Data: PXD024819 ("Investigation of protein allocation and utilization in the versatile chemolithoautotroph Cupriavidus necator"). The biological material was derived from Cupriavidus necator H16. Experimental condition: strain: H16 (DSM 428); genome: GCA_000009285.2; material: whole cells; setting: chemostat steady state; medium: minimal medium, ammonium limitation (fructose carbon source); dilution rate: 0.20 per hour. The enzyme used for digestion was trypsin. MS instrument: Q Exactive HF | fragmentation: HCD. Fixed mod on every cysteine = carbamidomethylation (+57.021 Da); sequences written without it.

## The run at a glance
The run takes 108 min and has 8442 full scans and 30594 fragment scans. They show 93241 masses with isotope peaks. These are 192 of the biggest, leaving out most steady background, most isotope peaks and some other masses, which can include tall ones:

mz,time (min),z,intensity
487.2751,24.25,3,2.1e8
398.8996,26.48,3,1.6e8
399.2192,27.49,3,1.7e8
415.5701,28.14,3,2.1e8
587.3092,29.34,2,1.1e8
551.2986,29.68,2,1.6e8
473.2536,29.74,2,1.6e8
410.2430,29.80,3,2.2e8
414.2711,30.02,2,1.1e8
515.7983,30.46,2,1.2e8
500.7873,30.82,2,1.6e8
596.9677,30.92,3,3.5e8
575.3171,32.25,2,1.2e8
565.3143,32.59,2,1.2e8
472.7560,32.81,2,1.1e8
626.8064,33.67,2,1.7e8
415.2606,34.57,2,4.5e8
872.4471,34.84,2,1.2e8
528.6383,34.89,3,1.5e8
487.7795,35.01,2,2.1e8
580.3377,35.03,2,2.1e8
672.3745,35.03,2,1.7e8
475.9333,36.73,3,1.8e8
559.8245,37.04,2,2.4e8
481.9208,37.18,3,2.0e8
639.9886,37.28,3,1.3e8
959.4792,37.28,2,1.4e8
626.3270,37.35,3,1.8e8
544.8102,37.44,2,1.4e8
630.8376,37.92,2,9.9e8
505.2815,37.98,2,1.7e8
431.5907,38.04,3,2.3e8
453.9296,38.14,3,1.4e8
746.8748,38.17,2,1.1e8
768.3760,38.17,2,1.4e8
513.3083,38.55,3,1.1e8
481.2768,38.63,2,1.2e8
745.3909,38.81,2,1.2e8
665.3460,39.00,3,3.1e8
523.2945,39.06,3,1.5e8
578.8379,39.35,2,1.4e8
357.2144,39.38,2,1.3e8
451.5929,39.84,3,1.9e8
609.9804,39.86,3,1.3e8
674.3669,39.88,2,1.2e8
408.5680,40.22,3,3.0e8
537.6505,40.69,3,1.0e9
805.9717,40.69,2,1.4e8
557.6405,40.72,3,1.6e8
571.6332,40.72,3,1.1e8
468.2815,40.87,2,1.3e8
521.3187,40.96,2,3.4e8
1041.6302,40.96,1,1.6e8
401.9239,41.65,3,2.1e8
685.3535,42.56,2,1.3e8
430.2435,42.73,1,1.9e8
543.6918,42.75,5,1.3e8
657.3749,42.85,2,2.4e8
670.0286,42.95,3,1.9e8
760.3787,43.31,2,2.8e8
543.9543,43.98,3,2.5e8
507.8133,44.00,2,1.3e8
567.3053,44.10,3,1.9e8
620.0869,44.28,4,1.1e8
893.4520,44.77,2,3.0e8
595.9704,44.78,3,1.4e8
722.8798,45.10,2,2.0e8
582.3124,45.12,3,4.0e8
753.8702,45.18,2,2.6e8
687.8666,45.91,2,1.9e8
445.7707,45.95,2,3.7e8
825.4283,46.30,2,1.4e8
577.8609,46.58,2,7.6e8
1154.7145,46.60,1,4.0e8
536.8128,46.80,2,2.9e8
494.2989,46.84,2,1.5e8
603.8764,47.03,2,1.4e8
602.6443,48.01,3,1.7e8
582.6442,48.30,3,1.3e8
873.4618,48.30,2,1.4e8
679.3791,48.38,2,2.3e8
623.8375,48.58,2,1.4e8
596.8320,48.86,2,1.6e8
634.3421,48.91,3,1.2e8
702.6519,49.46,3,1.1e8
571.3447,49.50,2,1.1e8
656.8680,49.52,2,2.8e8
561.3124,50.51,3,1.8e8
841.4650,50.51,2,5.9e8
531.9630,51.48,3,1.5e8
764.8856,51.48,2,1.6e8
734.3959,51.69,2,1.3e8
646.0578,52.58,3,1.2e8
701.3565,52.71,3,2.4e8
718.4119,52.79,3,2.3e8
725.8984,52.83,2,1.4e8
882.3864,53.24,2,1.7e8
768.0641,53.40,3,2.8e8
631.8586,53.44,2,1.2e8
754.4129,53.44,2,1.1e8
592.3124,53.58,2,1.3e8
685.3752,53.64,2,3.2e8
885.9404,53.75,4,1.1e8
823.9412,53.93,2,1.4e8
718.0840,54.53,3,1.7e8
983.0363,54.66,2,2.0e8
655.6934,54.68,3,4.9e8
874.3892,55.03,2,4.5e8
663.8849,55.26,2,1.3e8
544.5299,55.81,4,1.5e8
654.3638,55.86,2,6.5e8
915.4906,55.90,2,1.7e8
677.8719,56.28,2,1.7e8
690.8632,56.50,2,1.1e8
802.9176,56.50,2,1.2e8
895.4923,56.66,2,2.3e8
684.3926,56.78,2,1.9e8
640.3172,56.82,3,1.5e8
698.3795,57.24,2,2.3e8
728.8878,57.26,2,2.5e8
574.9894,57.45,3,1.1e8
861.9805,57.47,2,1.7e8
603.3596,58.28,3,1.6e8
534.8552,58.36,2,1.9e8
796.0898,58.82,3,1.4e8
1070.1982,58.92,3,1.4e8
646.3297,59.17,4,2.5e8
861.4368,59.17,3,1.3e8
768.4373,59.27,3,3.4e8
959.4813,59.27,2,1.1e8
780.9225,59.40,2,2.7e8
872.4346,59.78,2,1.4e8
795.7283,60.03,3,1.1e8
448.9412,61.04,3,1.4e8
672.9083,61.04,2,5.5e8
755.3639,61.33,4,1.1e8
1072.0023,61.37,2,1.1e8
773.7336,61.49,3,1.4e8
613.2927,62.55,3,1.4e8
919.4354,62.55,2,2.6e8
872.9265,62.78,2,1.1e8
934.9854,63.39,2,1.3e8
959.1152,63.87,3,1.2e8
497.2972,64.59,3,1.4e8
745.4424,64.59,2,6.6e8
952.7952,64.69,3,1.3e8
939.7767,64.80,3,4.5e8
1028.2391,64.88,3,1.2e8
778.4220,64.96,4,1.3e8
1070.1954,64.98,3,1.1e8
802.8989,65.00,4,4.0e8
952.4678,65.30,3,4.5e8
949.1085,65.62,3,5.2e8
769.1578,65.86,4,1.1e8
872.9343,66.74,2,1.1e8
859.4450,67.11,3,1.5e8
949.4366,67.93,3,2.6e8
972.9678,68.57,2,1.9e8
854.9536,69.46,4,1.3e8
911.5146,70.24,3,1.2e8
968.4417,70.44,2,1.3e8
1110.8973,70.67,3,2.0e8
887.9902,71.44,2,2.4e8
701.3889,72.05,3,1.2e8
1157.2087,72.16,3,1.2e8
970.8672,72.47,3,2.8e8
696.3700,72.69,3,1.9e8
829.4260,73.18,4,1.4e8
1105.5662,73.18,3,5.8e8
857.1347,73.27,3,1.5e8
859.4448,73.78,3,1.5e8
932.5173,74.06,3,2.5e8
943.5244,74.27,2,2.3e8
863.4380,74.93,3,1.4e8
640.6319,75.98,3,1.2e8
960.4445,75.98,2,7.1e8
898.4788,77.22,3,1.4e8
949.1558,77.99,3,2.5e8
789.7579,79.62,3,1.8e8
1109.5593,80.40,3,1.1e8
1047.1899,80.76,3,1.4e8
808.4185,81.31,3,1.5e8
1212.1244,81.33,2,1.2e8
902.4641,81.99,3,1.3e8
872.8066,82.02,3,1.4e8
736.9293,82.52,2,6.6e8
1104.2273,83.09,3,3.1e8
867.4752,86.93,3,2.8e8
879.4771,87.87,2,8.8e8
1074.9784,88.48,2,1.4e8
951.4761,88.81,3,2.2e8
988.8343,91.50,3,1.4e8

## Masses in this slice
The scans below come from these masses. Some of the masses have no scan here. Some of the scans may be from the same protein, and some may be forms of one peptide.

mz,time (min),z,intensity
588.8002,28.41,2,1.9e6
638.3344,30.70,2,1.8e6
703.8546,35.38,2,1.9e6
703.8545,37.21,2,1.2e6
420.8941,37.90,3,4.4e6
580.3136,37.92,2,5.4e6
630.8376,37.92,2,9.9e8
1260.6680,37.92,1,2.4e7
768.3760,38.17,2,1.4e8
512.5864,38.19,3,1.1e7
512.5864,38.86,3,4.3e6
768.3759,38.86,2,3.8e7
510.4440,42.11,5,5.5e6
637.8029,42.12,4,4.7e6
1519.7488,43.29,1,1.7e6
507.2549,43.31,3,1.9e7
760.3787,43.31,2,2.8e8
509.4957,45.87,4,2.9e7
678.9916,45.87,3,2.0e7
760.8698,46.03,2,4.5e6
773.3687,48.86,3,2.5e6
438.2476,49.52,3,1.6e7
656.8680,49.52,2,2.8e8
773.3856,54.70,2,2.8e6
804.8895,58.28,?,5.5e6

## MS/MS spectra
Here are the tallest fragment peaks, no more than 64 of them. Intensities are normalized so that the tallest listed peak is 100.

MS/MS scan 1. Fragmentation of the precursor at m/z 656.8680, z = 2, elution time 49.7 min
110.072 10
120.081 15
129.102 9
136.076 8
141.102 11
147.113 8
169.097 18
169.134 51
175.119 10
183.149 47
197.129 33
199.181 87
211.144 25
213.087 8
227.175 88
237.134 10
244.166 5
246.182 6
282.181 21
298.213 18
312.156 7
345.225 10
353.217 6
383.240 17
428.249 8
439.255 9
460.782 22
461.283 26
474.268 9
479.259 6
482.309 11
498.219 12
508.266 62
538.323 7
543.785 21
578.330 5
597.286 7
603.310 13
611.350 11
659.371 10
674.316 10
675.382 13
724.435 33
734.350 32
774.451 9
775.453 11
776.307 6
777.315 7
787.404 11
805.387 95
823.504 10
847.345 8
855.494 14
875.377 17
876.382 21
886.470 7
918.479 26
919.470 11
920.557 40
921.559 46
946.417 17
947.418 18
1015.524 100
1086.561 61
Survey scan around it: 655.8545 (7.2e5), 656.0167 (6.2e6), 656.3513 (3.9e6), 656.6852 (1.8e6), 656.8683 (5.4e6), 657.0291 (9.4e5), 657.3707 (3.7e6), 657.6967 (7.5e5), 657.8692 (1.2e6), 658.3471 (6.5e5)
Possible identities:
#1 LIAPIAMEEGLR	confident, 99%
From: Elongation factor Tu (tuf1, Q0K5Z9)
What each peak is:
110.072 10 ?
120.081 15 ?
129.102 9 ?
136.076 8 ?
141.102 11 AP-CO internal
147.113 8 ?
169.097 18 AP internal
169.134 51 ?
175.119 10 y1
183.149 47 PI-CO internal
197.129 33 ?
199.181 87 a2
211.144 25 PI internal
213.087 8 ?
227.175 88 b2
237.134 10 ?
244.166 5 ?
246.182 6 ?
282.181 21 IAP internal
298.213 18 b3
312.156 7 ?
345.225 10 y3
353.217 6 APIA internal
383.240 17 ?
428.249 8 ?
439.255 9 ?
460.782 22 ?
461.283 26 ?
474.268 9 y4
479.259 6 ?
482.309 11 ?
498.219 12 ?
508.266 62 y9++
538.323 7 ?
543.785 21 y10++
578.330 5 ?
597.286 7 ?
603.310 13 y5
611.350 11 ?
659.371 10 ?
674.316 10 ?
675.382 13 ?
724.435 33 ?
734.350 32 y6
774.451 9 ?
775.453 11 ?
776.307 6 ?
777.315 7 ?
787.404 11 ?
805.387 95 y7
823.504 10 ?
847.345 8 ?
855.494 14 ?
875.377 17 ?
876.382 21 ?
886.470 7 ?
918.479 26 y8
919.470 11 ?
920.557 40 ?
921.559 46 ?
946.417 17 ?
947.418 18 ?
1015.524 100 y9
1086.561 61 y10
Probable second peptide in the scan: VPDIGDYDAVPVIEVHVK (3+), giving y1 147.113, b2 197.129, y2 246.182, b3 312.156, y3 383.240, y4 482.309, b6 597.286, y5 611.350, y6 724.435, y7 823.504, b8 875.377, y8 920.557, b9 946.417

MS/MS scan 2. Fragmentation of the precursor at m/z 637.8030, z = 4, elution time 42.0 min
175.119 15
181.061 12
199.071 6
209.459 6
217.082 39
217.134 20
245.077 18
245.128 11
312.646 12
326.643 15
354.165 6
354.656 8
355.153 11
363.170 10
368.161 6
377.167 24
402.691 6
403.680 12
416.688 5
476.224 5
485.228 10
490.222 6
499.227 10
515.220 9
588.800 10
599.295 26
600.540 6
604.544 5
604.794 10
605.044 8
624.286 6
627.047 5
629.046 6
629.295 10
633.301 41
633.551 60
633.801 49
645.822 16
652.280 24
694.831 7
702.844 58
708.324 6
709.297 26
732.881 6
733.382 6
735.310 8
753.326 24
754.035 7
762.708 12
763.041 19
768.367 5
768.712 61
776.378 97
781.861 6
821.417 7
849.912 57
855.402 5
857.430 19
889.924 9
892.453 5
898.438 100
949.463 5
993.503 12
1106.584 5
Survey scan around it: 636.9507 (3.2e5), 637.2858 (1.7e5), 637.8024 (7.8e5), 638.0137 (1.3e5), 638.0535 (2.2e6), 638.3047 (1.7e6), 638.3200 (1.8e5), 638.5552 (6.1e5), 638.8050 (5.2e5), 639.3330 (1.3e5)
Possible identities:
#1 DEGGRHTPFFNNYRPQFYFR	confident, 99%
From: Elongation factor Tu (tuf1, Q0K5Z9)
What each peak is:
175.119 15 y1
181.061 12 ?
199.071 6 ?
209.459 6 ?
217.082 39 a2
217.134 20 PF-CO internal
245.077 18 b2
245.128 11 PF internal
312.646 12 ?
326.643 15 b6++
354.165 6 ?
354.656 8 ?
355.153 11 ?
363.170 10 ?
368.161 6 b7-H2O++
377.167 24 b7++
402.691 6 ?
403.680 12 ?
416.688 5 b8-H2O++
476.224 5 ?
485.228 10 ?
490.222 6 b9-H2O++
499.227 10 b9++
515.220 9 b5
588.800 10 y8++
599.295 26 y13+++
600.540 6 ?
604.544 5 ?
604.794 10 ?
605.044 8 ?
624.286 6 a6
627.047 5 ?
629.046 6 ?
629.295 10 ?
633.301 41 prec-H2O++++
633.551 60 prec-NH3++++
633.801 49 prec-NH3++++ M+1
645.822 16 y9++
652.280 24 b6
694.831 7 ?
702.844 58 y10++
708.324 6 ?
709.297 26 ?
732.881 6 ?
733.382 6 ?
735.310 8 b7-H2O
753.326 24 b7
754.035 7 ?
762.708 12 ?
763.041 19 ?
768.367 5 ?
768.712 61 y18+++
776.378 97 y11++
781.861 6 ?
821.417 7 ?
849.912 57 y12++
855.402 5 ?
857.430 19 y6
889.924 9 y13-NH3++
892.453 5 ?
898.438 100 y13++
949.463 5 ?
993.503 12 ?
1106.584 5 ?

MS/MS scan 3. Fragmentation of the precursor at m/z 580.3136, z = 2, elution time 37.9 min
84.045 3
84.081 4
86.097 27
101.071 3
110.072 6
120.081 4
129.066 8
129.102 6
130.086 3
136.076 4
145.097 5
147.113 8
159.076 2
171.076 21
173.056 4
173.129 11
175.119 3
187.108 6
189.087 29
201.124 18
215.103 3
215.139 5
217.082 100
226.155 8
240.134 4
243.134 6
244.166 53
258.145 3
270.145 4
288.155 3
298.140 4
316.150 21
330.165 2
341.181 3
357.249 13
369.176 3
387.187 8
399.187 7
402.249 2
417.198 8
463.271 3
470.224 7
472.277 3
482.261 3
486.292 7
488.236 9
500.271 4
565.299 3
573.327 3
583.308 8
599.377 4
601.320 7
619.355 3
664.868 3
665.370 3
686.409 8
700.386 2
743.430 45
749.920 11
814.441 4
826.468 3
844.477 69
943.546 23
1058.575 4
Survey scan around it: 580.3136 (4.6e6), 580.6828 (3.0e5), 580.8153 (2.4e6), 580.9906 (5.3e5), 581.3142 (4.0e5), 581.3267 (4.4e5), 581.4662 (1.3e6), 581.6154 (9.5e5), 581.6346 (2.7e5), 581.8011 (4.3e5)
Possible identities:
#1 TDVTGSIELPK	confident, 99%
From: Elongation factor Tu (tuf1, Q0K5Z9)
What each peak is:
84.045 3 imm(E-H2O)
84.081 4 imm(K-NH3)
86.097 27 imm(L/I)
101.071 3 ?
110.072 6 ?
120.081 4 ?
129.066 8 ?
129.102 6 y1-H2O
130.086 3 y1-NH3
136.076 4 ?
145.097 5 ?
147.113 8 y1
159.076 2 TG internal
171.076 21 ?
173.056 4 ?
173.129 11 VT-CO internal
175.119 3 ?
187.108 6 DV-CO internal
189.087 29 a2
201.124 18 VT internal
215.103 3 DV internal
215.139 5 IE-CO internal
217.082 100 b2
226.155 8 y2-H2O
240.134 4 VTG-H2O internal
243.134 6 IE internal
244.166 53 y2
258.145 3 VTG internal
270.145 4 ?
288.155 3 a3
298.140 4 b3-H2O
316.150 21 b3
330.165 2 SIE internal
341.181 3 ?
357.249 13 y3
369.176 3 ?
387.187 8 GSIE internal
399.187 7 b4-H2O
402.249 2 ?
417.198 8 b4
463.271 3 y9-H2O++
470.224 7 ?
472.277 3 y9++
482.261 3 ?
486.292 7 y4
488.236 9 ?
500.271 4 ?
565.299 3 ?
573.327 3 ?
583.308 8 ?
599.377 4 y5
601.320 7 ?
619.355 3 ?
664.868 3 ?
665.370 3 ?
686.409 8 y6
700.386 2 ?
743.430 45 y7
749.920 11 ?
814.441 4 ?
826.468 3 y8-H2O
844.477 69 y8
943.546 23 y9
1058.575 4 y10

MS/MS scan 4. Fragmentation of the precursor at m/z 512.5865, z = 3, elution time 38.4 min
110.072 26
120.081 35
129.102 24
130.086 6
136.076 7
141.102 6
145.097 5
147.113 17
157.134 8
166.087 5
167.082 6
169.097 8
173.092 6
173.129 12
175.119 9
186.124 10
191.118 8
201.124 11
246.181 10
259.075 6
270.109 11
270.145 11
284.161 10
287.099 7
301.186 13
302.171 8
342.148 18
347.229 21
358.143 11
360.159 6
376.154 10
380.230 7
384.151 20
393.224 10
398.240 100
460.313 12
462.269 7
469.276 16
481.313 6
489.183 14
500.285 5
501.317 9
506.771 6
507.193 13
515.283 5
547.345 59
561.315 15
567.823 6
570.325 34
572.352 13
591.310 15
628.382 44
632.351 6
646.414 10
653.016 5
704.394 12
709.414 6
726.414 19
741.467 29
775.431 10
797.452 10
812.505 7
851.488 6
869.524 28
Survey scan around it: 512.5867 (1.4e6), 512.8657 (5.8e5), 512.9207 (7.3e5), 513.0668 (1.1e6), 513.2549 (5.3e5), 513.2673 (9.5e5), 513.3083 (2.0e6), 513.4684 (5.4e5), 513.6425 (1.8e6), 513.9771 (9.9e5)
Possible identities:
#1 EM[+15.9949]VMPGDNVSITVK	likely, 80%
#2 EMVM[+15.9949]PGDNVSITVK	unlikely, 15%
The doubt is over which residue is modified.
From: Elongation factor Tu (tuf1, Q0K5Z9)
What each peak is (top candidate):
110.072 26 ?
120.081 35 ?
129.102 24 y1-H2O
130.086 6 y1-NH3
136.076 7 ?
141.102 6 ?
145.097 5 ?
147.113 17 y1
157.134 8 ?
166.087 5 ?
167.082 6 ?
169.097 8 ?
173.092 6 ?
173.129 12 ?
175.119 9 ?
186.124 10 ?
191.118 8 ?
201.124 11 ?
246.181 10 y2
259.075 6 b2-H2O
270.109 11 PGD internal
270.145 11 ?
284.161 10 SIT-H2O internal
287.099 7 GDN internal
301.186 13 ?
302.171 8 SIT internal
342.148 18 ?
347.229 21 y3
358.143 11 b3-H2O
360.159 6 ?
376.154 10 b3
380.230 7 ?
384.151 20 PGDN internal
393.224 10 ?
398.240 100 ?
460.313 12 y4
462.269 7 ?
469.276 16 ?
481.313 6 ?
489.183 14 b4-H2O
500.285 5 ?
501.317 9 ?
506.771 6 y10-NH3++
507.193 13 b4
515.283 5 y10++
547.345 59 y5
561.315 15 ?
567.823 6 ?
570.325 34 ?
572.352 13 ?
591.310 15 ?
628.382 44 ?
632.351 6 ?
646.414 10 y6
653.016 5 ?
704.394 12 ?
709.414 6 ?
726.414 19 ?
741.467 29 ?
775.431 10 ?
797.452 10 ?
812.505 7 ?
851.488 6 ?
869.524 28 ?
Probable second peptide in the scan: KPVVGFIAGVTAPPGK (3+), giving y3 301.186, y4 398.240, y5 469.276, b5 481.313, y6 570.325, b6 628.382, y8 726.414, b7 741.467, y9 797.452, b8 812.505, b9 869.524

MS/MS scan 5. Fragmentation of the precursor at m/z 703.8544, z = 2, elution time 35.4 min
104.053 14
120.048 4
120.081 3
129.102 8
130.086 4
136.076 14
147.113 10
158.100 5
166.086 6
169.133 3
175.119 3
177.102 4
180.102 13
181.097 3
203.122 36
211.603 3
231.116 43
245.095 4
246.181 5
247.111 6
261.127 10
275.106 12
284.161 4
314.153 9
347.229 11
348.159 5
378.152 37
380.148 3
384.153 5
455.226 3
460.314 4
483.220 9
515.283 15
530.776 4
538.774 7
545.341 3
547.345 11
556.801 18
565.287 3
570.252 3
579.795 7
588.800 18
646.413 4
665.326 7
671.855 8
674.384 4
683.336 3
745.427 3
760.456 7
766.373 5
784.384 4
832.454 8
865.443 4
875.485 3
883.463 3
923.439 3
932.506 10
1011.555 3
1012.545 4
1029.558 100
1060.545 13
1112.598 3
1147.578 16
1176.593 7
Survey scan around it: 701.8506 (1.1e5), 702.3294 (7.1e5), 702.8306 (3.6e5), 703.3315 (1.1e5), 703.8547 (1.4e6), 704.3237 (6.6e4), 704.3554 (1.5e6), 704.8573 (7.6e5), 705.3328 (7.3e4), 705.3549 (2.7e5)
Possible identities:
#1 MVM[+15.9949]PGDNVSITVK	confident, 99%
From: Elongation factor Tu (tuf1, Q0K5Z9)
What each peak is:
104.053 14 imm(M)
120.048 4 ?
120.081 3 ?
129.102 8 y1-H2O
130.086 4 y1-NH3
136.076 14 ?
147.113 10 y1
158.100 5 ?
166.086 6 ?
169.133 3 ?
175.119 3 ?
177.102 4 ?
180.102 13 ?
181.097 3 ?
203.122 36 a2
211.603 3 ?
231.116 43 b2
245.095 4 M[+15.9949]P internal
246.181 5 y2
247.111 6 VM[+15.9949] internal
261.127 10 ?
275.106 12 ?
284.161 4 ?
314.153 9 b3-CH4SO
347.229 11 y3
348.159 5 ?
378.152 37 b3
380.148 3 ?
384.153 5 PGDN internal
455.226 3 ?
460.314 4 y4
483.220 9 PGDNV internal
515.283 15 y10++
530.776 4 ?
538.774 7 ?
545.341 3 ?
547.345 11 y5
556.801 18 y11-CH4SO++
565.287 3 ?
570.252 3 PGDNVS internal
579.795 7 y11-H2O++
588.800 18 y11++
646.413 4 y6
665.326 7 ?
671.855 8 prec-CH4SO++
674.384 4 ?
683.336 3 ?
745.427 3 ?
760.456 7 y7
766.373 5 ?
784.384 4 ?
832.454 8 ?
865.443 4 ?
875.485 3 y8
883.463 3 ?
923.439 3 ?
932.506 10 y9
1011.555 3 y10-H2O
1012.545 4 ?
1029.558 100 y10
1060.545 13 ?
1112.598 3 y11-CH4SO
1147.578 16 ?
1176.593 7 y11

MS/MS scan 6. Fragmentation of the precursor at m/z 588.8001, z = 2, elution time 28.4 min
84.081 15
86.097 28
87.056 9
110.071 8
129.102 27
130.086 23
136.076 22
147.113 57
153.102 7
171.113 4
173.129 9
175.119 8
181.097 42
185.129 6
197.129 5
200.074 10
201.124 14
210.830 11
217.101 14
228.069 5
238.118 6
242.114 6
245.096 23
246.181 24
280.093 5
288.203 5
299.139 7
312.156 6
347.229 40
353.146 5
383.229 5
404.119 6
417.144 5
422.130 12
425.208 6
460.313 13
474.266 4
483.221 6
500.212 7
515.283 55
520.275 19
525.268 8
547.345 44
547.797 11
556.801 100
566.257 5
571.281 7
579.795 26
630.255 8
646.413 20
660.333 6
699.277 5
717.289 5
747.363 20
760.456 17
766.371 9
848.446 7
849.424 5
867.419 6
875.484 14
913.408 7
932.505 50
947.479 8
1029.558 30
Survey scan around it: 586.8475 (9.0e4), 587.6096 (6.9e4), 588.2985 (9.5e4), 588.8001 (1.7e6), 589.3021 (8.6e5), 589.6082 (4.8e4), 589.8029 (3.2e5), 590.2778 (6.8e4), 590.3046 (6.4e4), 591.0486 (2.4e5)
Against scan 5, the neutral mass is about 230.11 Da lighter. Shared peaks include scan 5's y4, y5, y6, y7, y8, y9, y10 and y10++.
Possible identities:
#1 M[+15.9949]PGDNVSITVK	confident, 99%
From: Elongation factor Tu (tuf1, Q0K5Z9)
What each peak is:
84.081 15 imm(K-NH3)
86.097 28 imm(L/I)
87.056 9 imm(N)
110.071 8 ?
129.102 27 y1-H2O
130.086 23 y1-NH3
136.076 22 ?
147.113 57 y1
153.102 7 ?
171.113 4 ?
173.129 9 SI-CO internal
175.119 8 ?
181.097 42 b2-CH4SO
185.129 6 ?
197.129 5 ?
200.074 10 ?
201.124 14 SI internal
210.830 11 ?
217.101 14 a2
228.069 5 ?
238.118 6 b3-CH4SO
242.114 6 ?
245.096 23 b2
246.181 24 y2
280.093 5 ?
288.203 5 ?
299.139 7 ?
312.156 6 ?
347.229 40 y3
353.146 5 b4-CH4SO
383.229 5 ?
404.119 6 ?
417.144 5 b4
422.130 12 ?
425.208 6 ?
460.313 13 y4
474.266 4 ?
483.221 6 PGDNV internal
500.212 7 ?
515.283 55 y10++
520.275 19 ?
525.268 8 ?
547.345 44 y5
547.797 11 ?
556.801 100 prec-CH4SO++
566.257 5 b6-CH4SO
571.281 7 ?
579.795 26 prec-H2O++
630.255 8 b6
646.413 20 y6
660.333 6 ?
699.277 5 b7-H2O
717.289 5 b7
747.363 20 ?
760.456 17 y7
766.371 9 b8-CH4SO
848.446 7 ?
849.424 5 ?
867.419 6 b9-CH4SO
875.484 14 y8
913.408 7 b9-H2O
932.505 50 y9
947.479 8 ?
1029.558 30 y10

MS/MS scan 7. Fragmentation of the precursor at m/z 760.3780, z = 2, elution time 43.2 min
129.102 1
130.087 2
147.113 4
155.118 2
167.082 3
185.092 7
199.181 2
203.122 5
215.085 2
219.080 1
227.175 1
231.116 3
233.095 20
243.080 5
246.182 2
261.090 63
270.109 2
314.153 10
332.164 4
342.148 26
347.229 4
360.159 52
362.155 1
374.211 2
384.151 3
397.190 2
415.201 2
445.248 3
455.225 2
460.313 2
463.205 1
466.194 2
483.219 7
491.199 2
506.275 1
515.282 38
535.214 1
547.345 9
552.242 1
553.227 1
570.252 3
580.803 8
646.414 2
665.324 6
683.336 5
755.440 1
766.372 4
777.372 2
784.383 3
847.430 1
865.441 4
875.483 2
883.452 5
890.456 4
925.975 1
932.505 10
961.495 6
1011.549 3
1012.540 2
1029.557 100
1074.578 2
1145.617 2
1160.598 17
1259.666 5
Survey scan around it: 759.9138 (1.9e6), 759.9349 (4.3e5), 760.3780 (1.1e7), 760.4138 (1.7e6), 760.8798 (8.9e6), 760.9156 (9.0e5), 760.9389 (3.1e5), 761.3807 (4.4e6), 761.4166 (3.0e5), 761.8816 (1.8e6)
Compared with scan 5, this peptide measures about 113.05 Da heavier. The peaks in common include scan 5's y3, y4, y5, y6, y8, y9, y10 and y10++. Moved by the same mass: scan 5's b3 to 491.199 (b4 here).
Possible identities:
#1 EMVMPGDNVSITVK	confident, 99%
From: Elongation factor Tu (tuf1, Q0K5Z9)
What each peak is:
129.102 1 y1-H2O
130.087 2 y1-NH3
147.113 4 y1
155.118 2 ?
167.082 3 ?
185.092 7 ?
199.181 2 ?
203.122 5 MV-CO internal
215.085 2 ?
219.080 1 ?
227.175 1 ?
231.116 3 MV internal
233.095 20 a2
243.080 5 b2-H2O
246.182 2 y2
261.090 63 b2
270.109 2 PGD internal
314.153 10 ?
332.164 4 a3
342.148 26 b3-H2O
347.229 4 y3
360.159 52 b3
362.155 1 MVM internal
374.211 2 ?
384.151 3 PGDN internal
397.190 2 ?
415.201 2 ?
445.248 3 ?
455.225 2 ?
460.313 2 y4
463.205 1 a4
466.194 2 ?
483.219 7 PGDNV internal
491.199 2 b4
506.275 1 y10-H2O++
515.282 38 y10++
535.214 1 ?
547.345 9 y5
552.242 1 ?
553.227 1 ?
570.252 3 PGDNVS internal
580.803 8 y11++
646.414 2 y6
665.324 6 ?
683.336 5 ?
755.440 1 ?
766.372 4 ?
777.372 2 ?
784.383 3 ?
847.430 1 ?
865.441 4 ?
875.483 2 y8
883.452 5 ?
890.456 4 ?
925.975 1 ?
932.505 10 y9
961.495 6 ?
1011.549 3 y10-H2O
1012.540 2 y10-NH3
1029.557 100 y10
1074.578 2 ?
1145.617 2 ?
1160.598 17 y11
1259.666 5 y12

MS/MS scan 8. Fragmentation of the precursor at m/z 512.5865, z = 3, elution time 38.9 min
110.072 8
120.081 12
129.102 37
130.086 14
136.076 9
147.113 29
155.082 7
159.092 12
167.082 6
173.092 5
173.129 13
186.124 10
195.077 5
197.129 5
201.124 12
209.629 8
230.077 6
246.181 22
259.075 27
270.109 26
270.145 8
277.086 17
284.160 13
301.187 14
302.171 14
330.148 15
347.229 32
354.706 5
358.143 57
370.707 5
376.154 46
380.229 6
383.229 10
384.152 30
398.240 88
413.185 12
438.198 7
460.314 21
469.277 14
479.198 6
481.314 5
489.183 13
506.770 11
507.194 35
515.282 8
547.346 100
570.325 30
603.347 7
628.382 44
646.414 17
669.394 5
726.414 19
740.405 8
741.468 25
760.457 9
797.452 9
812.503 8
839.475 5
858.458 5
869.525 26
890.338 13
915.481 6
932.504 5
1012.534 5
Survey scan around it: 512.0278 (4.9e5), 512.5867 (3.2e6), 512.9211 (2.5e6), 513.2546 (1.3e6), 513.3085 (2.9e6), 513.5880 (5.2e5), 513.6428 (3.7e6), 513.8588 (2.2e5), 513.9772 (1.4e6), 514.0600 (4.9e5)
Against scan 7, this peptide measures about 16.00 Da heavier. The peaks in common include that scan's y1, y2, y3, y4, y5, y6, y9 and y10++. Moved by the same mass: scan 7's b2 to 277.086, b3 to 376.154, b4 to 507.194.
Possible identities:
#1 EM[+15.9949]VMPGDNVSITVK	confident, 99%
From: Elongation factor Tu (tuf1, Q0K5Z9)
What each peak is:
110.072 8 ?
120.081 12 ?
129.102 37 y1-H2O
130.086 14 y1-NH3
136.076 9 ?
147.113 29 y1
155.082 7 PG internal
159.092 12 ?
167.082 6 ?
173.092 5 ?
173.129 13 SI-CO internal
186.124 10 ?
195.077 5 ?
197.129 5 ?
201.124 12 SI internal
209.629 8 ?
230.077 6 DN internal
246.181 22 y2
259.075 27 b2-H2O
270.109 26 PGD internal
270.145 8 ?
277.086 17 b2
284.160 13 SIT-H2O internal
301.187 14 ?
302.171 14 SIT internal
330.148 15 ?
347.229 32 y3
354.706 5 ?
358.143 57 b3-H2O
370.707 5 ?
376.154 46 b3
380.229 6 ?
383.229 10 ?
384.152 30 PGDN internal
398.240 88 ?
413.185 12 ?
438.198 7 ?
460.314 21 y4
469.277 14 ?
479.198 6 a4
481.314 5 ?
489.183 13 b4-H2O
506.770 11 y10-NH3++
507.194 35 b4
515.282 8 y10++
547.346 100 y5
570.325 30 ?
603.347 7 ?
628.382 44 ?
646.414 17 y6
669.394 5 ?
726.414 19 ?
740.405 8 ?
741.468 25 ?
760.457 9 y7
797.452 9 ?
812.503 8 ?
839.475 5 ?
858.458 5 y8-NH3
869.525 26 ?
890.338 13 b8
915.481 6 y9-NH3
932.504 5 y9
1012.534 5 y10-NH3
Probable second peptide in the scan: KPVVGFIAGVTAPPGK (3+), giving y3 301.187, y4 398.240, y5 469.277, b5 481.314, y6 570.325, b6 628.382, y7 669.394, y8 726.414, b7 741.468, y9 797.452, b8 812.503, b9 869.525

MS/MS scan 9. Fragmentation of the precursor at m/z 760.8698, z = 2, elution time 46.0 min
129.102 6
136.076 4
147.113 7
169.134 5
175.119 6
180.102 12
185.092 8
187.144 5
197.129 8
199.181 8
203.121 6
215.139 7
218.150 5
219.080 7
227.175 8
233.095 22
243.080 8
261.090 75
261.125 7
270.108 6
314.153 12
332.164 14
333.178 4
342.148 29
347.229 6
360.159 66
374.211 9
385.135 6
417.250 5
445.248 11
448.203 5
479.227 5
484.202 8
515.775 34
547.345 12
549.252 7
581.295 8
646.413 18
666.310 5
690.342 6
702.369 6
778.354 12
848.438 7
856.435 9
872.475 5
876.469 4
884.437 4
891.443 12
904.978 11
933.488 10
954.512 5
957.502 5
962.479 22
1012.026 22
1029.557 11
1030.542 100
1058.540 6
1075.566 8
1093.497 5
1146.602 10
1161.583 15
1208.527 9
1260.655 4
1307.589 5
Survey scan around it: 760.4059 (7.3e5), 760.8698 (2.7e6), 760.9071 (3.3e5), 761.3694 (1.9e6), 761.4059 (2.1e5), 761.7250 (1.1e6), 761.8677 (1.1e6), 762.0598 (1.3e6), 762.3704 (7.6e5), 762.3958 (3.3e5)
Compared with scan 7, the neutral mass is about 0.98 Da heavier. Shared peaks include scan 7's b2, b3, y1, y3, y5 and y6. Shifted by that mass, divided by the ion's charge: scan 7's y8 to 876.469, y9 to 933.488, y10 to 1030.542, y10++ to 515.775, y11 to 1161.583.
Possible identities:
#1 EMVMPGDN[+0.9840]VSITVK	confident, 98%
From: Elongation factor Tu (tuf1, Q0K5Z9)
What each peak is:
129.102 6 y1-H2O
136.076 4 ?
147.113 7 y1
169.134 5 ?
175.119 6 ?
180.102 12 ?
185.092 8 ?
187.144 5 IT-CO internal
197.129 8 IT-H2O internal
199.181 8 ?
203.121 6 ?
215.139 7 IT internal
218.150 5 ?
219.080 7 ?
227.175 8 ?
233.095 22 a2
243.080 8 b2-H2O
261.090 75 b2
261.125 7 ?
270.108 6 PGD internal
314.153 12 ?
332.164 14 a3
333.178 4 ?
342.148 29 b3-H2O
347.229 6 y3
360.159 66 b3
374.211 9 ?
385.135 6 PGDN[+0.9840] internal
417.250 5 ?
445.248 11 ?
448.203 5 ?
479.227 5 ?
484.202 8 PGDN[+0.9840]V internal
515.775 34 y10++
547.345 12 y5
549.252 7 ?
581.295 8 y11++
646.413 18 y6
666.310 5 ?
690.342 6 ?
702.369 6 ?
778.354 12 ?
848.438 7 ?
856.435 9 ?
872.475 5 ?
876.469 4 y8
884.437 4 ?
891.443 12 ?
904.978 11 ?
933.488 10 y9
954.512 5 ?
957.502 5 ?
962.479 22 ?
1012.026 22 ?
1029.557 11 ?
1030.542 100 y10
1058.540 6 ?
1075.566 8 ?
1093.497 5 ?
1146.602 10 ?
1161.583 15 y11
1208.527 9 ?
1260.655 4 y12
1307.589 5 ?

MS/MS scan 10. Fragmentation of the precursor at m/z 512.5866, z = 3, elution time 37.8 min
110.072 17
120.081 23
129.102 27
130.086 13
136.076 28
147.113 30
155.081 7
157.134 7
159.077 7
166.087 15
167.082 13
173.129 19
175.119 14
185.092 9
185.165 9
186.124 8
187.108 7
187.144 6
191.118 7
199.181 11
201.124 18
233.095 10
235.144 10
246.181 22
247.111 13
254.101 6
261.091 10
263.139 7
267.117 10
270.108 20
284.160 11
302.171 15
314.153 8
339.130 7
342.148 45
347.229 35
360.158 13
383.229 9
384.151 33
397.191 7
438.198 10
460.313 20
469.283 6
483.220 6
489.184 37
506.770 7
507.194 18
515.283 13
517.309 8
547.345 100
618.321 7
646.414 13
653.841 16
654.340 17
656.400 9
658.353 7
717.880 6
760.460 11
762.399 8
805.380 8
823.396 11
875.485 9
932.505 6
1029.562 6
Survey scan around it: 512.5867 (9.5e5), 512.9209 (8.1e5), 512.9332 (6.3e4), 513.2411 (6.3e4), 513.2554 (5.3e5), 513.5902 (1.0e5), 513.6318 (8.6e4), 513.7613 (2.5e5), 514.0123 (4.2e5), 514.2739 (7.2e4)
Same precursor as scan 8. A modification may sit on another residue here, which would move the fragments between the two sites. Shared peaks include scan 8's y2, y3, y4, y5, y6, y7, y9 and y10++.
Possible identities:
#1 EMVM[+15.9949]PGDNVSITVK	confident, 99%
From: Elongation factor Tu (tuf1, Q0K5Z9)
What each peak is:
110.072 17 ?
120.081 23 ?
129.102 27 y1-H2O
130.086 13 y1-NH3
136.076 28 ?
147.113 30 y1
155.081 7 PG internal
157.134 7 ?
159.077 7 ?
166.087 15 ?
167.082 13 ?
173.129 19 SI-CO internal
175.119 14 ?
185.092 9 ?
185.165 9 ?
186.124 8 ?
187.108 7 VS internal
187.144 6 ?
191.118 7 ?
199.181 11 ?
201.124 18 SI internal
233.095 10 a2
235.144 10 ?
246.181 22 y2
247.111 13 VM[+15.9949] internal
254.101 6 ?
261.091 10 b2
263.139 7 ?
267.117 10 ?
270.108 20 PGD internal
284.160 11 SIT-H2O internal
302.171 15 SIT internal
314.153 8 ?
339.130 7 ?
342.148 45 b3-H2O
347.229 35 y3
360.158 13 b3
383.229 9 ?
384.151 33 PGDN internal
397.191 7 ?
438.198 10 ?
460.313 20 y4
469.283 6 ?
483.220 6 PGDNV internal
489.184 37 b4-H2O
506.770 7 y10-NH3++
507.194 18 b4
515.283 13 y10++
517.309 8 ?
547.345 100 y5
618.321 7 ?
646.414 13 y6
653.841 16 ?
654.340 17 ?
656.400 9 ?
658.353 7 ?
717.880 6 ?
760.460 11 y7
762.399 8 ?
805.380 8 ?
823.396 11 ?
875.485 9 y8
932.505 6 y9
1029.562 6 y10

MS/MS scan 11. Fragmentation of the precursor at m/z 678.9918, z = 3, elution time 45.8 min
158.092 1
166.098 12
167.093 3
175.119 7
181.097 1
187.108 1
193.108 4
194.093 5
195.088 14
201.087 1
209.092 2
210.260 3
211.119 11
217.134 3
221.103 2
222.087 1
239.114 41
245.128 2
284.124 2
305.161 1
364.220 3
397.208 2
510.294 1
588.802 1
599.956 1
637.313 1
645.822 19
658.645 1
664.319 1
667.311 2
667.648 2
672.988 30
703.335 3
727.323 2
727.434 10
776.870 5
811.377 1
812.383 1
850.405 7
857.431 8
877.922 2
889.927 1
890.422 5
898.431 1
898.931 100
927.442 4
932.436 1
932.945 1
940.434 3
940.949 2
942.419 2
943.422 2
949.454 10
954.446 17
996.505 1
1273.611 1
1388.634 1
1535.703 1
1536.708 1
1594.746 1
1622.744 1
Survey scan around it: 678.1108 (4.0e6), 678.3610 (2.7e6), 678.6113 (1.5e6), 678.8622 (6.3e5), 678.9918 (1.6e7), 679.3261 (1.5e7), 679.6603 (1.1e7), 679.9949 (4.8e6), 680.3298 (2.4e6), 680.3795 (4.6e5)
Compared with scan 2, the neutral mass is about 513.23 Da lighter. Recurring here: that scan's y1, y6, y8++ and y9++.
Possible identities:
#1 HTPFFN[+0.9840]NYRPQFYFR	confident, 99%
From: Elongation factor Tu (tuf1, Q0K5Z9)
What each peak is:
158.092 1 y1-NH3
166.098 12 ?
167.093 3 ?
175.119 7 y1
181.097 1 ?
187.108 1 ?
193.108 4 ?
194.093 5 ?
195.088 14 ?
201.087 1 ?
209.092 2 ?
210.260 3 ?
211.119 11 a2
217.134 3 PF-CO internal
221.103 2 b2-H2O
222.087 1 ?
239.114 41 b2
245.128 2 PF internal
284.124 2 ?
305.161 1 y2-NH3
364.220 3 ?
397.208 2 ?
510.294 1 ?
588.802 1 y8++
599.956 1 ?
637.313 1 y9-NH3++
645.822 19 y9++
658.645 1 ?
664.319 1 ?
667.311 2 ?
667.648 2 ?
672.988 30 prec-H2O+++
703.335 3 y10++
727.323 2 b6-H2O
727.434 10 ?
776.870 5 y11++
811.377 1 ?
812.383 1 ?
850.405 7 y12++
857.431 8 y6
877.922 2 ?
889.927 1 ?
890.422 5 y13-NH3++
898.431 1 ?
898.931 100 y13++
927.442 4 ?
932.436 1 ?
932.945 1 ?
940.434 3 ?
940.949 2 y14-NH3++
942.419 2 ?
943.422 2 ?
949.454 10 y14++
954.446 17 ?
996.505 1 y7-NH3
1273.611 1 y9-NH3
1388.634 1 y10-NH3
1535.703 1 y11-NH3
1536.708 1 y11-NH3 M+1
1594.746 1 ?
1622.744 1 ?

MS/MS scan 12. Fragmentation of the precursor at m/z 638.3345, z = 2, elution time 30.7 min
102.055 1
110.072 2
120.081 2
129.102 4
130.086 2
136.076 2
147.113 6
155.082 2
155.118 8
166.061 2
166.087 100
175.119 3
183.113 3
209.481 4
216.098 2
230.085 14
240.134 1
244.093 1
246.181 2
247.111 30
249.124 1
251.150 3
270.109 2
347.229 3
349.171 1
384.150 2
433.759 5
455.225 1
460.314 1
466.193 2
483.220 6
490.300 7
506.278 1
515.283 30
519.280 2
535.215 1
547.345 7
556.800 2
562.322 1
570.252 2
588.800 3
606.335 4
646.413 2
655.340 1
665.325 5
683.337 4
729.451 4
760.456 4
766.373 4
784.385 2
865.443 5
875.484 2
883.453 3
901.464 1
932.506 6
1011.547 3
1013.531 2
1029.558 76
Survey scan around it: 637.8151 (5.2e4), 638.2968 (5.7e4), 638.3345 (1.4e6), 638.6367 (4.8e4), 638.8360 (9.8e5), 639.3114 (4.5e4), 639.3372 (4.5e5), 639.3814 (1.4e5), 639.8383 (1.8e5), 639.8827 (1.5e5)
Against scan 6, the neutral mass is about 99.07 Da heavier. Recurring here: scan 6's y4, y5, y6, y7, y8, y9, y10 and y10++.
Possible identities:
#1 VM[+15.9949]PGDNVSITVK	confident, 99%
From: Elongation factor Tu (tuf1, Q0K5Z9)
What each peak is:
102.055 1 ?
110.072 2 ?
120.081 2 ?
129.102 4 y1-H2O
130.086 2 y1-NH3
136.076 2 ?
147.113 6 y1
155.082 2 PG internal
155.118 8 ?
166.061 2 ?
166.087 100 ?
175.119 3 ?
183.113 3 b2-CH4SO
209.481 4 ?
216.098 2 ?
230.085 14 ?
240.134 1 ?
244.093 1 ?
246.181 2 y2
247.111 30 b2
249.124 1 ?
251.150 3 ?
270.109 2 PGD internal
347.229 3 y3
349.171 1 ?
384.150 2 PGDN internal
433.759 5 ?
455.225 1 ?
460.314 1 y4
466.193 2 ?
483.220 6 PGDNV internal
490.300 7 ?
506.278 1 y10-H2O++
515.283 30 y10++
519.280 2 ?
535.215 1 ?
547.345 7 y5
556.800 2 y11-CH4SO++
562.322 1 ?
570.252 2 PGDNVS internal
588.800 3 y11++
606.335 4 prec-CH4SO++
646.413 2 y6
655.340 1 ?
665.325 5 b7-CH4SO
683.337 4 ?
729.451 4 ?
760.456 4 y7
766.373 4 ?
784.385 2 ?
865.443 5 b9-CH4SO
875.484 2 y8
883.453 3 ?
901.464 1 ?
932.506 6 y9
1011.547 3 y10-H2O
1013.531 2 ?
1029.558 76 y10

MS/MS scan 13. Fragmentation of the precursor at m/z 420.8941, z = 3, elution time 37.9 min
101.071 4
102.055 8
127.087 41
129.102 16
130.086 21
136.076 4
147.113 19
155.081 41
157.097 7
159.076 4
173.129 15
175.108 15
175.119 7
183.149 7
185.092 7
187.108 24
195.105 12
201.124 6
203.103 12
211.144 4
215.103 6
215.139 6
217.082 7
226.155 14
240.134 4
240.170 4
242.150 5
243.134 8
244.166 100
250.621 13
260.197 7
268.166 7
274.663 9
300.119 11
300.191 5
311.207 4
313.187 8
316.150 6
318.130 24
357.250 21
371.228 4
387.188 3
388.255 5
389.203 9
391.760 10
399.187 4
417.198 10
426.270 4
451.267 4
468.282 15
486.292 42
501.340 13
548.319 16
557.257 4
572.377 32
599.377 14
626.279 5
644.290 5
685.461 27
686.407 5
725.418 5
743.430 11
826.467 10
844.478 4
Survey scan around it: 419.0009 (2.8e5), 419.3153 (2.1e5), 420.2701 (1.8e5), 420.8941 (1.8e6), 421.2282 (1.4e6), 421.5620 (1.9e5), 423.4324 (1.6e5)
Against scan 3, this peptide measures about 101.05 Da heavier. The two peak together, so the shorter may have broken off the longer in the ion source. Shared peaks include scan 3's y1, y2, y3, y4, y5, y6, y7 and y8. Shifted by that mass: scan 3's b2 to 318.130 (b3 here), b3 to 417.198 (b4 here).
Possible identities:
#1 TTDVTGSIELPK	confident, 99%
From: Elongation factor Tu (tuf1, Q0K5Z9)
What each peak is:
101.071 4 ?
102.055 8 imm(E)
127.087 41 ?
129.102 16 y1-H2O
130.086 21 y1-NH3
136.076 4 ?
147.113 19 y1
155.081 41 ?
157.097 7 ?
159.076 4 TG internal
173.129 15 VT-CO internal
175.108 15 a2
175.119 7 ?
183.149 7 LP-CO internal
185.092 7 b2-H2O
187.108 24 DV-CO internal
195.105 12 ?
201.124 6 VT internal
203.103 12 b2
211.144 4 LP internal
215.103 6 DV internal
215.139 6 IE-CO internal
217.082 7 TD internal
226.155 14 y2-H2O
240.134 4 ?
240.170 4 ?
242.150 5 ?
243.134 8 IE internal
244.166 100 y2
250.621 13 ?
260.197 7 ?
268.166 7 ?
274.663 9 ?
300.119 11 b3-H2O
300.191 5 y5++
311.207 4 ?
313.187 8 ?
316.150 6 TDV internal
318.130 24 b3
357.250 21 y3
371.228 4 ?
387.188 3 GSIE internal
388.255 5 ?
389.203 9 a4
391.760 10 ?
399.187 4 b4-H2O
417.198 10 b4
426.270 4 ?
451.267 4 ?
468.282 15 y4-H2O
486.292 42 y4
501.340 13 ?
548.319 16 ?
557.257 4 b6-H2O
572.377 32 ?
599.377 14 y5
626.279 5 ?
644.290 5 b7-H2O
685.461 27 ?
686.407 5 y6
725.418 5 y7-H2O
743.430 11 y7
826.467 10 y8-H2O
844.478 4 y8

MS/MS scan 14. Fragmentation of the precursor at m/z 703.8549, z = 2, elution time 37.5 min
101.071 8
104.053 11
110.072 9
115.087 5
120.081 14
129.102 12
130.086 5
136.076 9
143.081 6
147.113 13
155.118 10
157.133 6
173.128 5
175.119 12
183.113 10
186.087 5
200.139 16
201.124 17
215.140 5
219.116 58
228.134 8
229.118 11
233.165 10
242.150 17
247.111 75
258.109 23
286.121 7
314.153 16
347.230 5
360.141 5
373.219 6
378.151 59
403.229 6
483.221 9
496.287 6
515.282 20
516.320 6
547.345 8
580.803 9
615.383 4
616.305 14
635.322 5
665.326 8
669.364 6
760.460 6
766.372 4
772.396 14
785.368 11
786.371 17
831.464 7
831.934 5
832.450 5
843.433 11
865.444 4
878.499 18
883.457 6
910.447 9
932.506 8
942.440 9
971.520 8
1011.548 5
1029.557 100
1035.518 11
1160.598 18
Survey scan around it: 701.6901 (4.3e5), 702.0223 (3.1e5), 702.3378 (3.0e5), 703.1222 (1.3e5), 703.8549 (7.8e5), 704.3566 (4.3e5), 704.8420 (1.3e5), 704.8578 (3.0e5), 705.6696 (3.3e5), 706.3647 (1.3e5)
Same precursor as scan 5, but 2 min later. A modification may sit on another residue here, which would move the fragments between the two sites. Recurring here: scan 5's b3, y1, y3, y5, y7, y9, y10 and y10++.
Possible identities:
#1 M[+15.9949]VMPGDNVSITVK	confident, 99%
From: Elongation factor Tu (tuf1, Q0K5Z9)
What each peak is:
101.071 8 ?
104.053 11 imm(M)
110.072 9 ?
115.087 5 ?
120.081 14 ?
129.102 12 y1-H2O
130.086 5 y1-NH3
136.076 9 ?
143.081 6 ?
147.113 13 y1
155.118 10 ?
157.133 6 ?
173.128 5 SI-CO internal
175.119 12 ?
183.113 10 b2-CH4SO
186.087 5 ?
200.139 16 ?
201.124 17 SI internal
215.140 5 IT internal
219.116 58 a2
228.134 8 ?
229.118 11 ?
233.165 10 ?
242.150 17 ?
247.111 75 b2
258.109 23 ?
286.121 7 MPG internal
314.153 16 b3-CH4SO
347.230 5 y3
360.141 5 b3-H2O
373.219 6 ?
378.151 59 b3
403.229 6 ?
483.221 9 PGDNV internal
496.287 6 ?
515.282 20 y10++
516.320 6 ?
547.345 8 y5
580.803 9 y11++
615.383 4 ?
616.305 14 ?
635.322 5 ?
665.326 8 ?
669.364 6 ?
760.460 6 y7
766.372 4 ?
772.396 14 ?
785.368 11 ?
786.371 17 ?
831.464 7 ?
831.934 5 ?
832.450 5 ?
843.433 11 ?
865.444 4 ?
878.499 18 ?
883.457 6 ?
910.447 9 ?
932.506 8 y9
942.440 9 ?
971.520 8 ?
1011.548 5 y10-H2O
1029.557 100 y10
1035.518 11 ?
1160.598 18 y11

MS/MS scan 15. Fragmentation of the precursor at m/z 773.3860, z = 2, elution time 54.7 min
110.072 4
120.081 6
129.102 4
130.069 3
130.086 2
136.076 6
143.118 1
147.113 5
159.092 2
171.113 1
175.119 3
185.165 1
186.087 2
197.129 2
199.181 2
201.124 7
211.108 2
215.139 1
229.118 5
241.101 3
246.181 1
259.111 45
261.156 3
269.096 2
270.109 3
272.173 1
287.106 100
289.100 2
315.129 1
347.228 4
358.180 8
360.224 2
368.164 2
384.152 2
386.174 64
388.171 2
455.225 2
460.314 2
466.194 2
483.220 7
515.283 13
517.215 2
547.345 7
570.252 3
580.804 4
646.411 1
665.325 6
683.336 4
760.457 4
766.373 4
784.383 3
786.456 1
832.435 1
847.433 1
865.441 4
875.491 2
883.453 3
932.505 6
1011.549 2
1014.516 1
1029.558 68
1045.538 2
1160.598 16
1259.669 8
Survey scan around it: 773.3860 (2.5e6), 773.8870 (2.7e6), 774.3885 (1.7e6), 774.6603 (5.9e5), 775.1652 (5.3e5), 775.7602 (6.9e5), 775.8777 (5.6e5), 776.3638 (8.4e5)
Against scan 7, the neutral mass is about 26.02 Da heavier. Shared peaks include that scan's y6, y8, y9, y10, y10++, y11, y11++ and y12. Moved by the same mass: scan 7's b2 to 287.106, b3 to 386.174, b4 to 517.215.
Possible identities:
#1 [+26.0157]-EMVMPGDNVSITVK	probable, 85%
From: Elongation factor Tu (tuf1, Q0K5Z9)
What each peak is:
110.072 4 ?
120.081 6 ?
129.102 4 y1-H2O
130.069 3 ?
130.086 2 y1-NH3
136.076 6 ?
143.118 1 ?
147.113 5 y1
159.092 2 ?
171.113 1 ?
175.119 3 ?
185.165 1 ?
186.087 2 ?
197.129 2 IT-H2O internal
199.181 2 ?
201.124 7 SI internal
211.108 2 ?
215.139 1 IT internal
229.118 5 ?
241.101 3 ?
246.181 1 y2
259.111 45 a2
261.156 3 ?
269.096 2 b2-H2O
270.109 3 PGD internal
272.173 1 ?
287.106 100 b2
289.100 2 ?
315.129 1 ?
347.228 4 y3
358.180 8 a3
360.224 2 ?
368.164 2 b3-H2O
384.152 2 PGDN internal
386.174 64 b3
388.171 2 ?
455.225 2 ?
460.314 2 y4
466.194 2 ?
483.220 7 PGDNV internal
515.283 13 y10++
517.215 2 b4
547.345 7 y5
570.252 3 PGDNVS internal
580.804 4 y11++
646.411 1 y6
665.325 6 ?
683.336 4 ?
760.457 4 y7
766.373 4 ?
784.383 3 ?
786.456 1 ?
832.435 1 ?
847.433 1 ?
865.441 4 ?
875.491 2 y8
883.453 3 ?
932.505 6 y9
1011.549 2 y10-H2O
1014.516 1 ?
1029.558 68 y10
1045.538 2 ?
1160.598 16 y11
1259.669 8 y12

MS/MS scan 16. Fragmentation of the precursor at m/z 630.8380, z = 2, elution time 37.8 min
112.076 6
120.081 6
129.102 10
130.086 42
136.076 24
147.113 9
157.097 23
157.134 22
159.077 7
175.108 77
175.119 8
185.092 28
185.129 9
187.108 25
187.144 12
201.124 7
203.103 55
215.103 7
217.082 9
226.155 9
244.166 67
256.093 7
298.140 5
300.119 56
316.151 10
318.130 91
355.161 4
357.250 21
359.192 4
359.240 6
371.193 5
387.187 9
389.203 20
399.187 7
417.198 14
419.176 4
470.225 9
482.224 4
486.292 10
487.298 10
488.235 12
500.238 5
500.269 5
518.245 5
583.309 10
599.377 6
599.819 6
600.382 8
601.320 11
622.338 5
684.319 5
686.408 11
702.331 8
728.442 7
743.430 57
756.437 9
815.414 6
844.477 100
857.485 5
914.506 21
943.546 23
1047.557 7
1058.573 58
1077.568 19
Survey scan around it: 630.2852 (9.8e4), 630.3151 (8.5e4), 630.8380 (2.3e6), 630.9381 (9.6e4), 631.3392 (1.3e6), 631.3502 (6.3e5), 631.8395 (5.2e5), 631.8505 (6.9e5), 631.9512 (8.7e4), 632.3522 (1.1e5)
The same neutral mass as scan 13, at another charge and at about the same time. Shared peaks include scan 13's y1, y2, y3, y4, y5, y6, y7 and y8.
Possible identities:
#1 TTDVTGSIELPK	confident, 99%
From: Elongation factor Tu (tuf1, Q0K5Z9)
What each peak is:
112.076 6 ?
120.081 6 ?
129.102 10 y1-H2O
130.086 42 y1-NH3
136.076 24 ?
147.113 9 y1
157.097 23 ?
157.134 22 ?
159.077 7 TG internal
175.108 77 a2
175.119 8 ?
185.092 28 b2-H2O
185.129 9 ?
187.108 25 DV-CO internal
187.144 12 ?
201.124 7 VT internal
203.103 55 b2
215.103 7 DV internal
217.082 9 TD internal
226.155 9 y2-H2O
244.166 67 y2
256.093 7 ?
298.140 5 TDV-H2O internal
300.119 56 b3-H2O
316.151 10 TDV internal
318.130 91 b3
355.161 4 ?
357.250 21 y3
359.192 4 TGSI internal
359.240 6 ?
371.193 5 ?
387.187 9 GSIE internal
389.203 20 a4
399.187 7 b4-H2O
417.198 14 b4
419.176 4 ?
470.225 9 ?
482.224 4 ?
486.292 10 y4
487.298 10 ?
488.235 12 ?
500.238 5 b5-H2O
500.269 5 ?
518.245 5 b5
583.309 10 ?
599.377 6 y5
599.819 6 ?
600.382 8 ?
601.320 11 ?
622.338 5 ?
684.319 5 ?
686.408 11 y6
702.331 8 ?
728.442 7 ?
743.430 57 y7
756.437 9 ?
815.414 6 ?
844.477 100 y8
857.485 5 ?
914.506 21 ?
943.546 23 y9
1047.557 7 ?
1058.573 58 y10
1077.568 19 ?
Probable second peptide in the scan: AIYGEQIQALR (2+), giving y1 175.119, b2 185.129, y3 359.240, y4 487.298, y5 600.382, y6 728.442, y7 857.485, y8 914.506, y9 1077.568

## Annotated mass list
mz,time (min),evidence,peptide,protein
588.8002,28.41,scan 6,M[+15.9949]PGDNVSITVK,tuf1
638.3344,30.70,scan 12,VM[+15.9949]PGDNVSITVK,tuf1
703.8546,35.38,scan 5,MVM[+15.9949]PGDNVSITVK,tuf1
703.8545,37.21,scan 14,M[+15.9949]VMPGDNVSITVK,tuf1
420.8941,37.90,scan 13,TTDVTGSIELPK,tuf1
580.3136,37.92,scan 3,TDVTGSIELPK,tuf1
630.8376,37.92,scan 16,TTDVTGSIELPK,tuf1
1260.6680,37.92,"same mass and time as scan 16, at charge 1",TTDVTGSIELPK,tuf1
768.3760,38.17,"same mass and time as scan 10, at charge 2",EMVM[+15.9949]PGDNVSITVK,tuf1
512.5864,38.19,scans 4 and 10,EMVM[+15.9949]PGDNVSITVK,tuf1
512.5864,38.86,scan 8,EM[+15.9949]VMPGDNVSITVK,tuf1
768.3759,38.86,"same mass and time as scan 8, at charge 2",EM[+15.9949]VMPGDNVSITVK,tuf1
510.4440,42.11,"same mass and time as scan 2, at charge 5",DEGGRHTPFFNNYRPQFYFR,tuf1
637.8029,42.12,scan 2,DEGGRHTPFFNNYRPQFYFR,tuf1
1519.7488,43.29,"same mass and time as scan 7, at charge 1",EMVMPGDNVSITVK,tuf1
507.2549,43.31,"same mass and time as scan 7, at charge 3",EMVMPGDNVSITVK,tuf1
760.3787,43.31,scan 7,EMVMPGDNVSITVK,tuf1
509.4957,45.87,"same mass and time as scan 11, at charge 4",HTPFFN[+0.9840]NYRPQFYFR,tuf1
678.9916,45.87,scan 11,HTPFFN[+0.9840]NYRPQFYFR,tuf1
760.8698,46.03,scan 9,EMVMPGDN[+0.9840]VSITVK,tuf1
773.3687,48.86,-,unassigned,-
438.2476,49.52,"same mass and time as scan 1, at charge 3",LIAPIAMEEGLR,tuf1
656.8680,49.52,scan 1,LIAPIAMEEGLR,tuf1
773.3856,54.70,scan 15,[+26.0157]-EMVMPGDNVSITVK,tuf1
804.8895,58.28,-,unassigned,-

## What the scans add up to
- Scans 1, 2, 3, 4, 5, 6, 7, 8, 9, 10, 11, 12, 13, 14, 15 and 16: 9 peptides of Elongation factor Tu (tuf1, Q0K5Z9). These scans cover residues 317-348 and 351-376 of its 396 residues.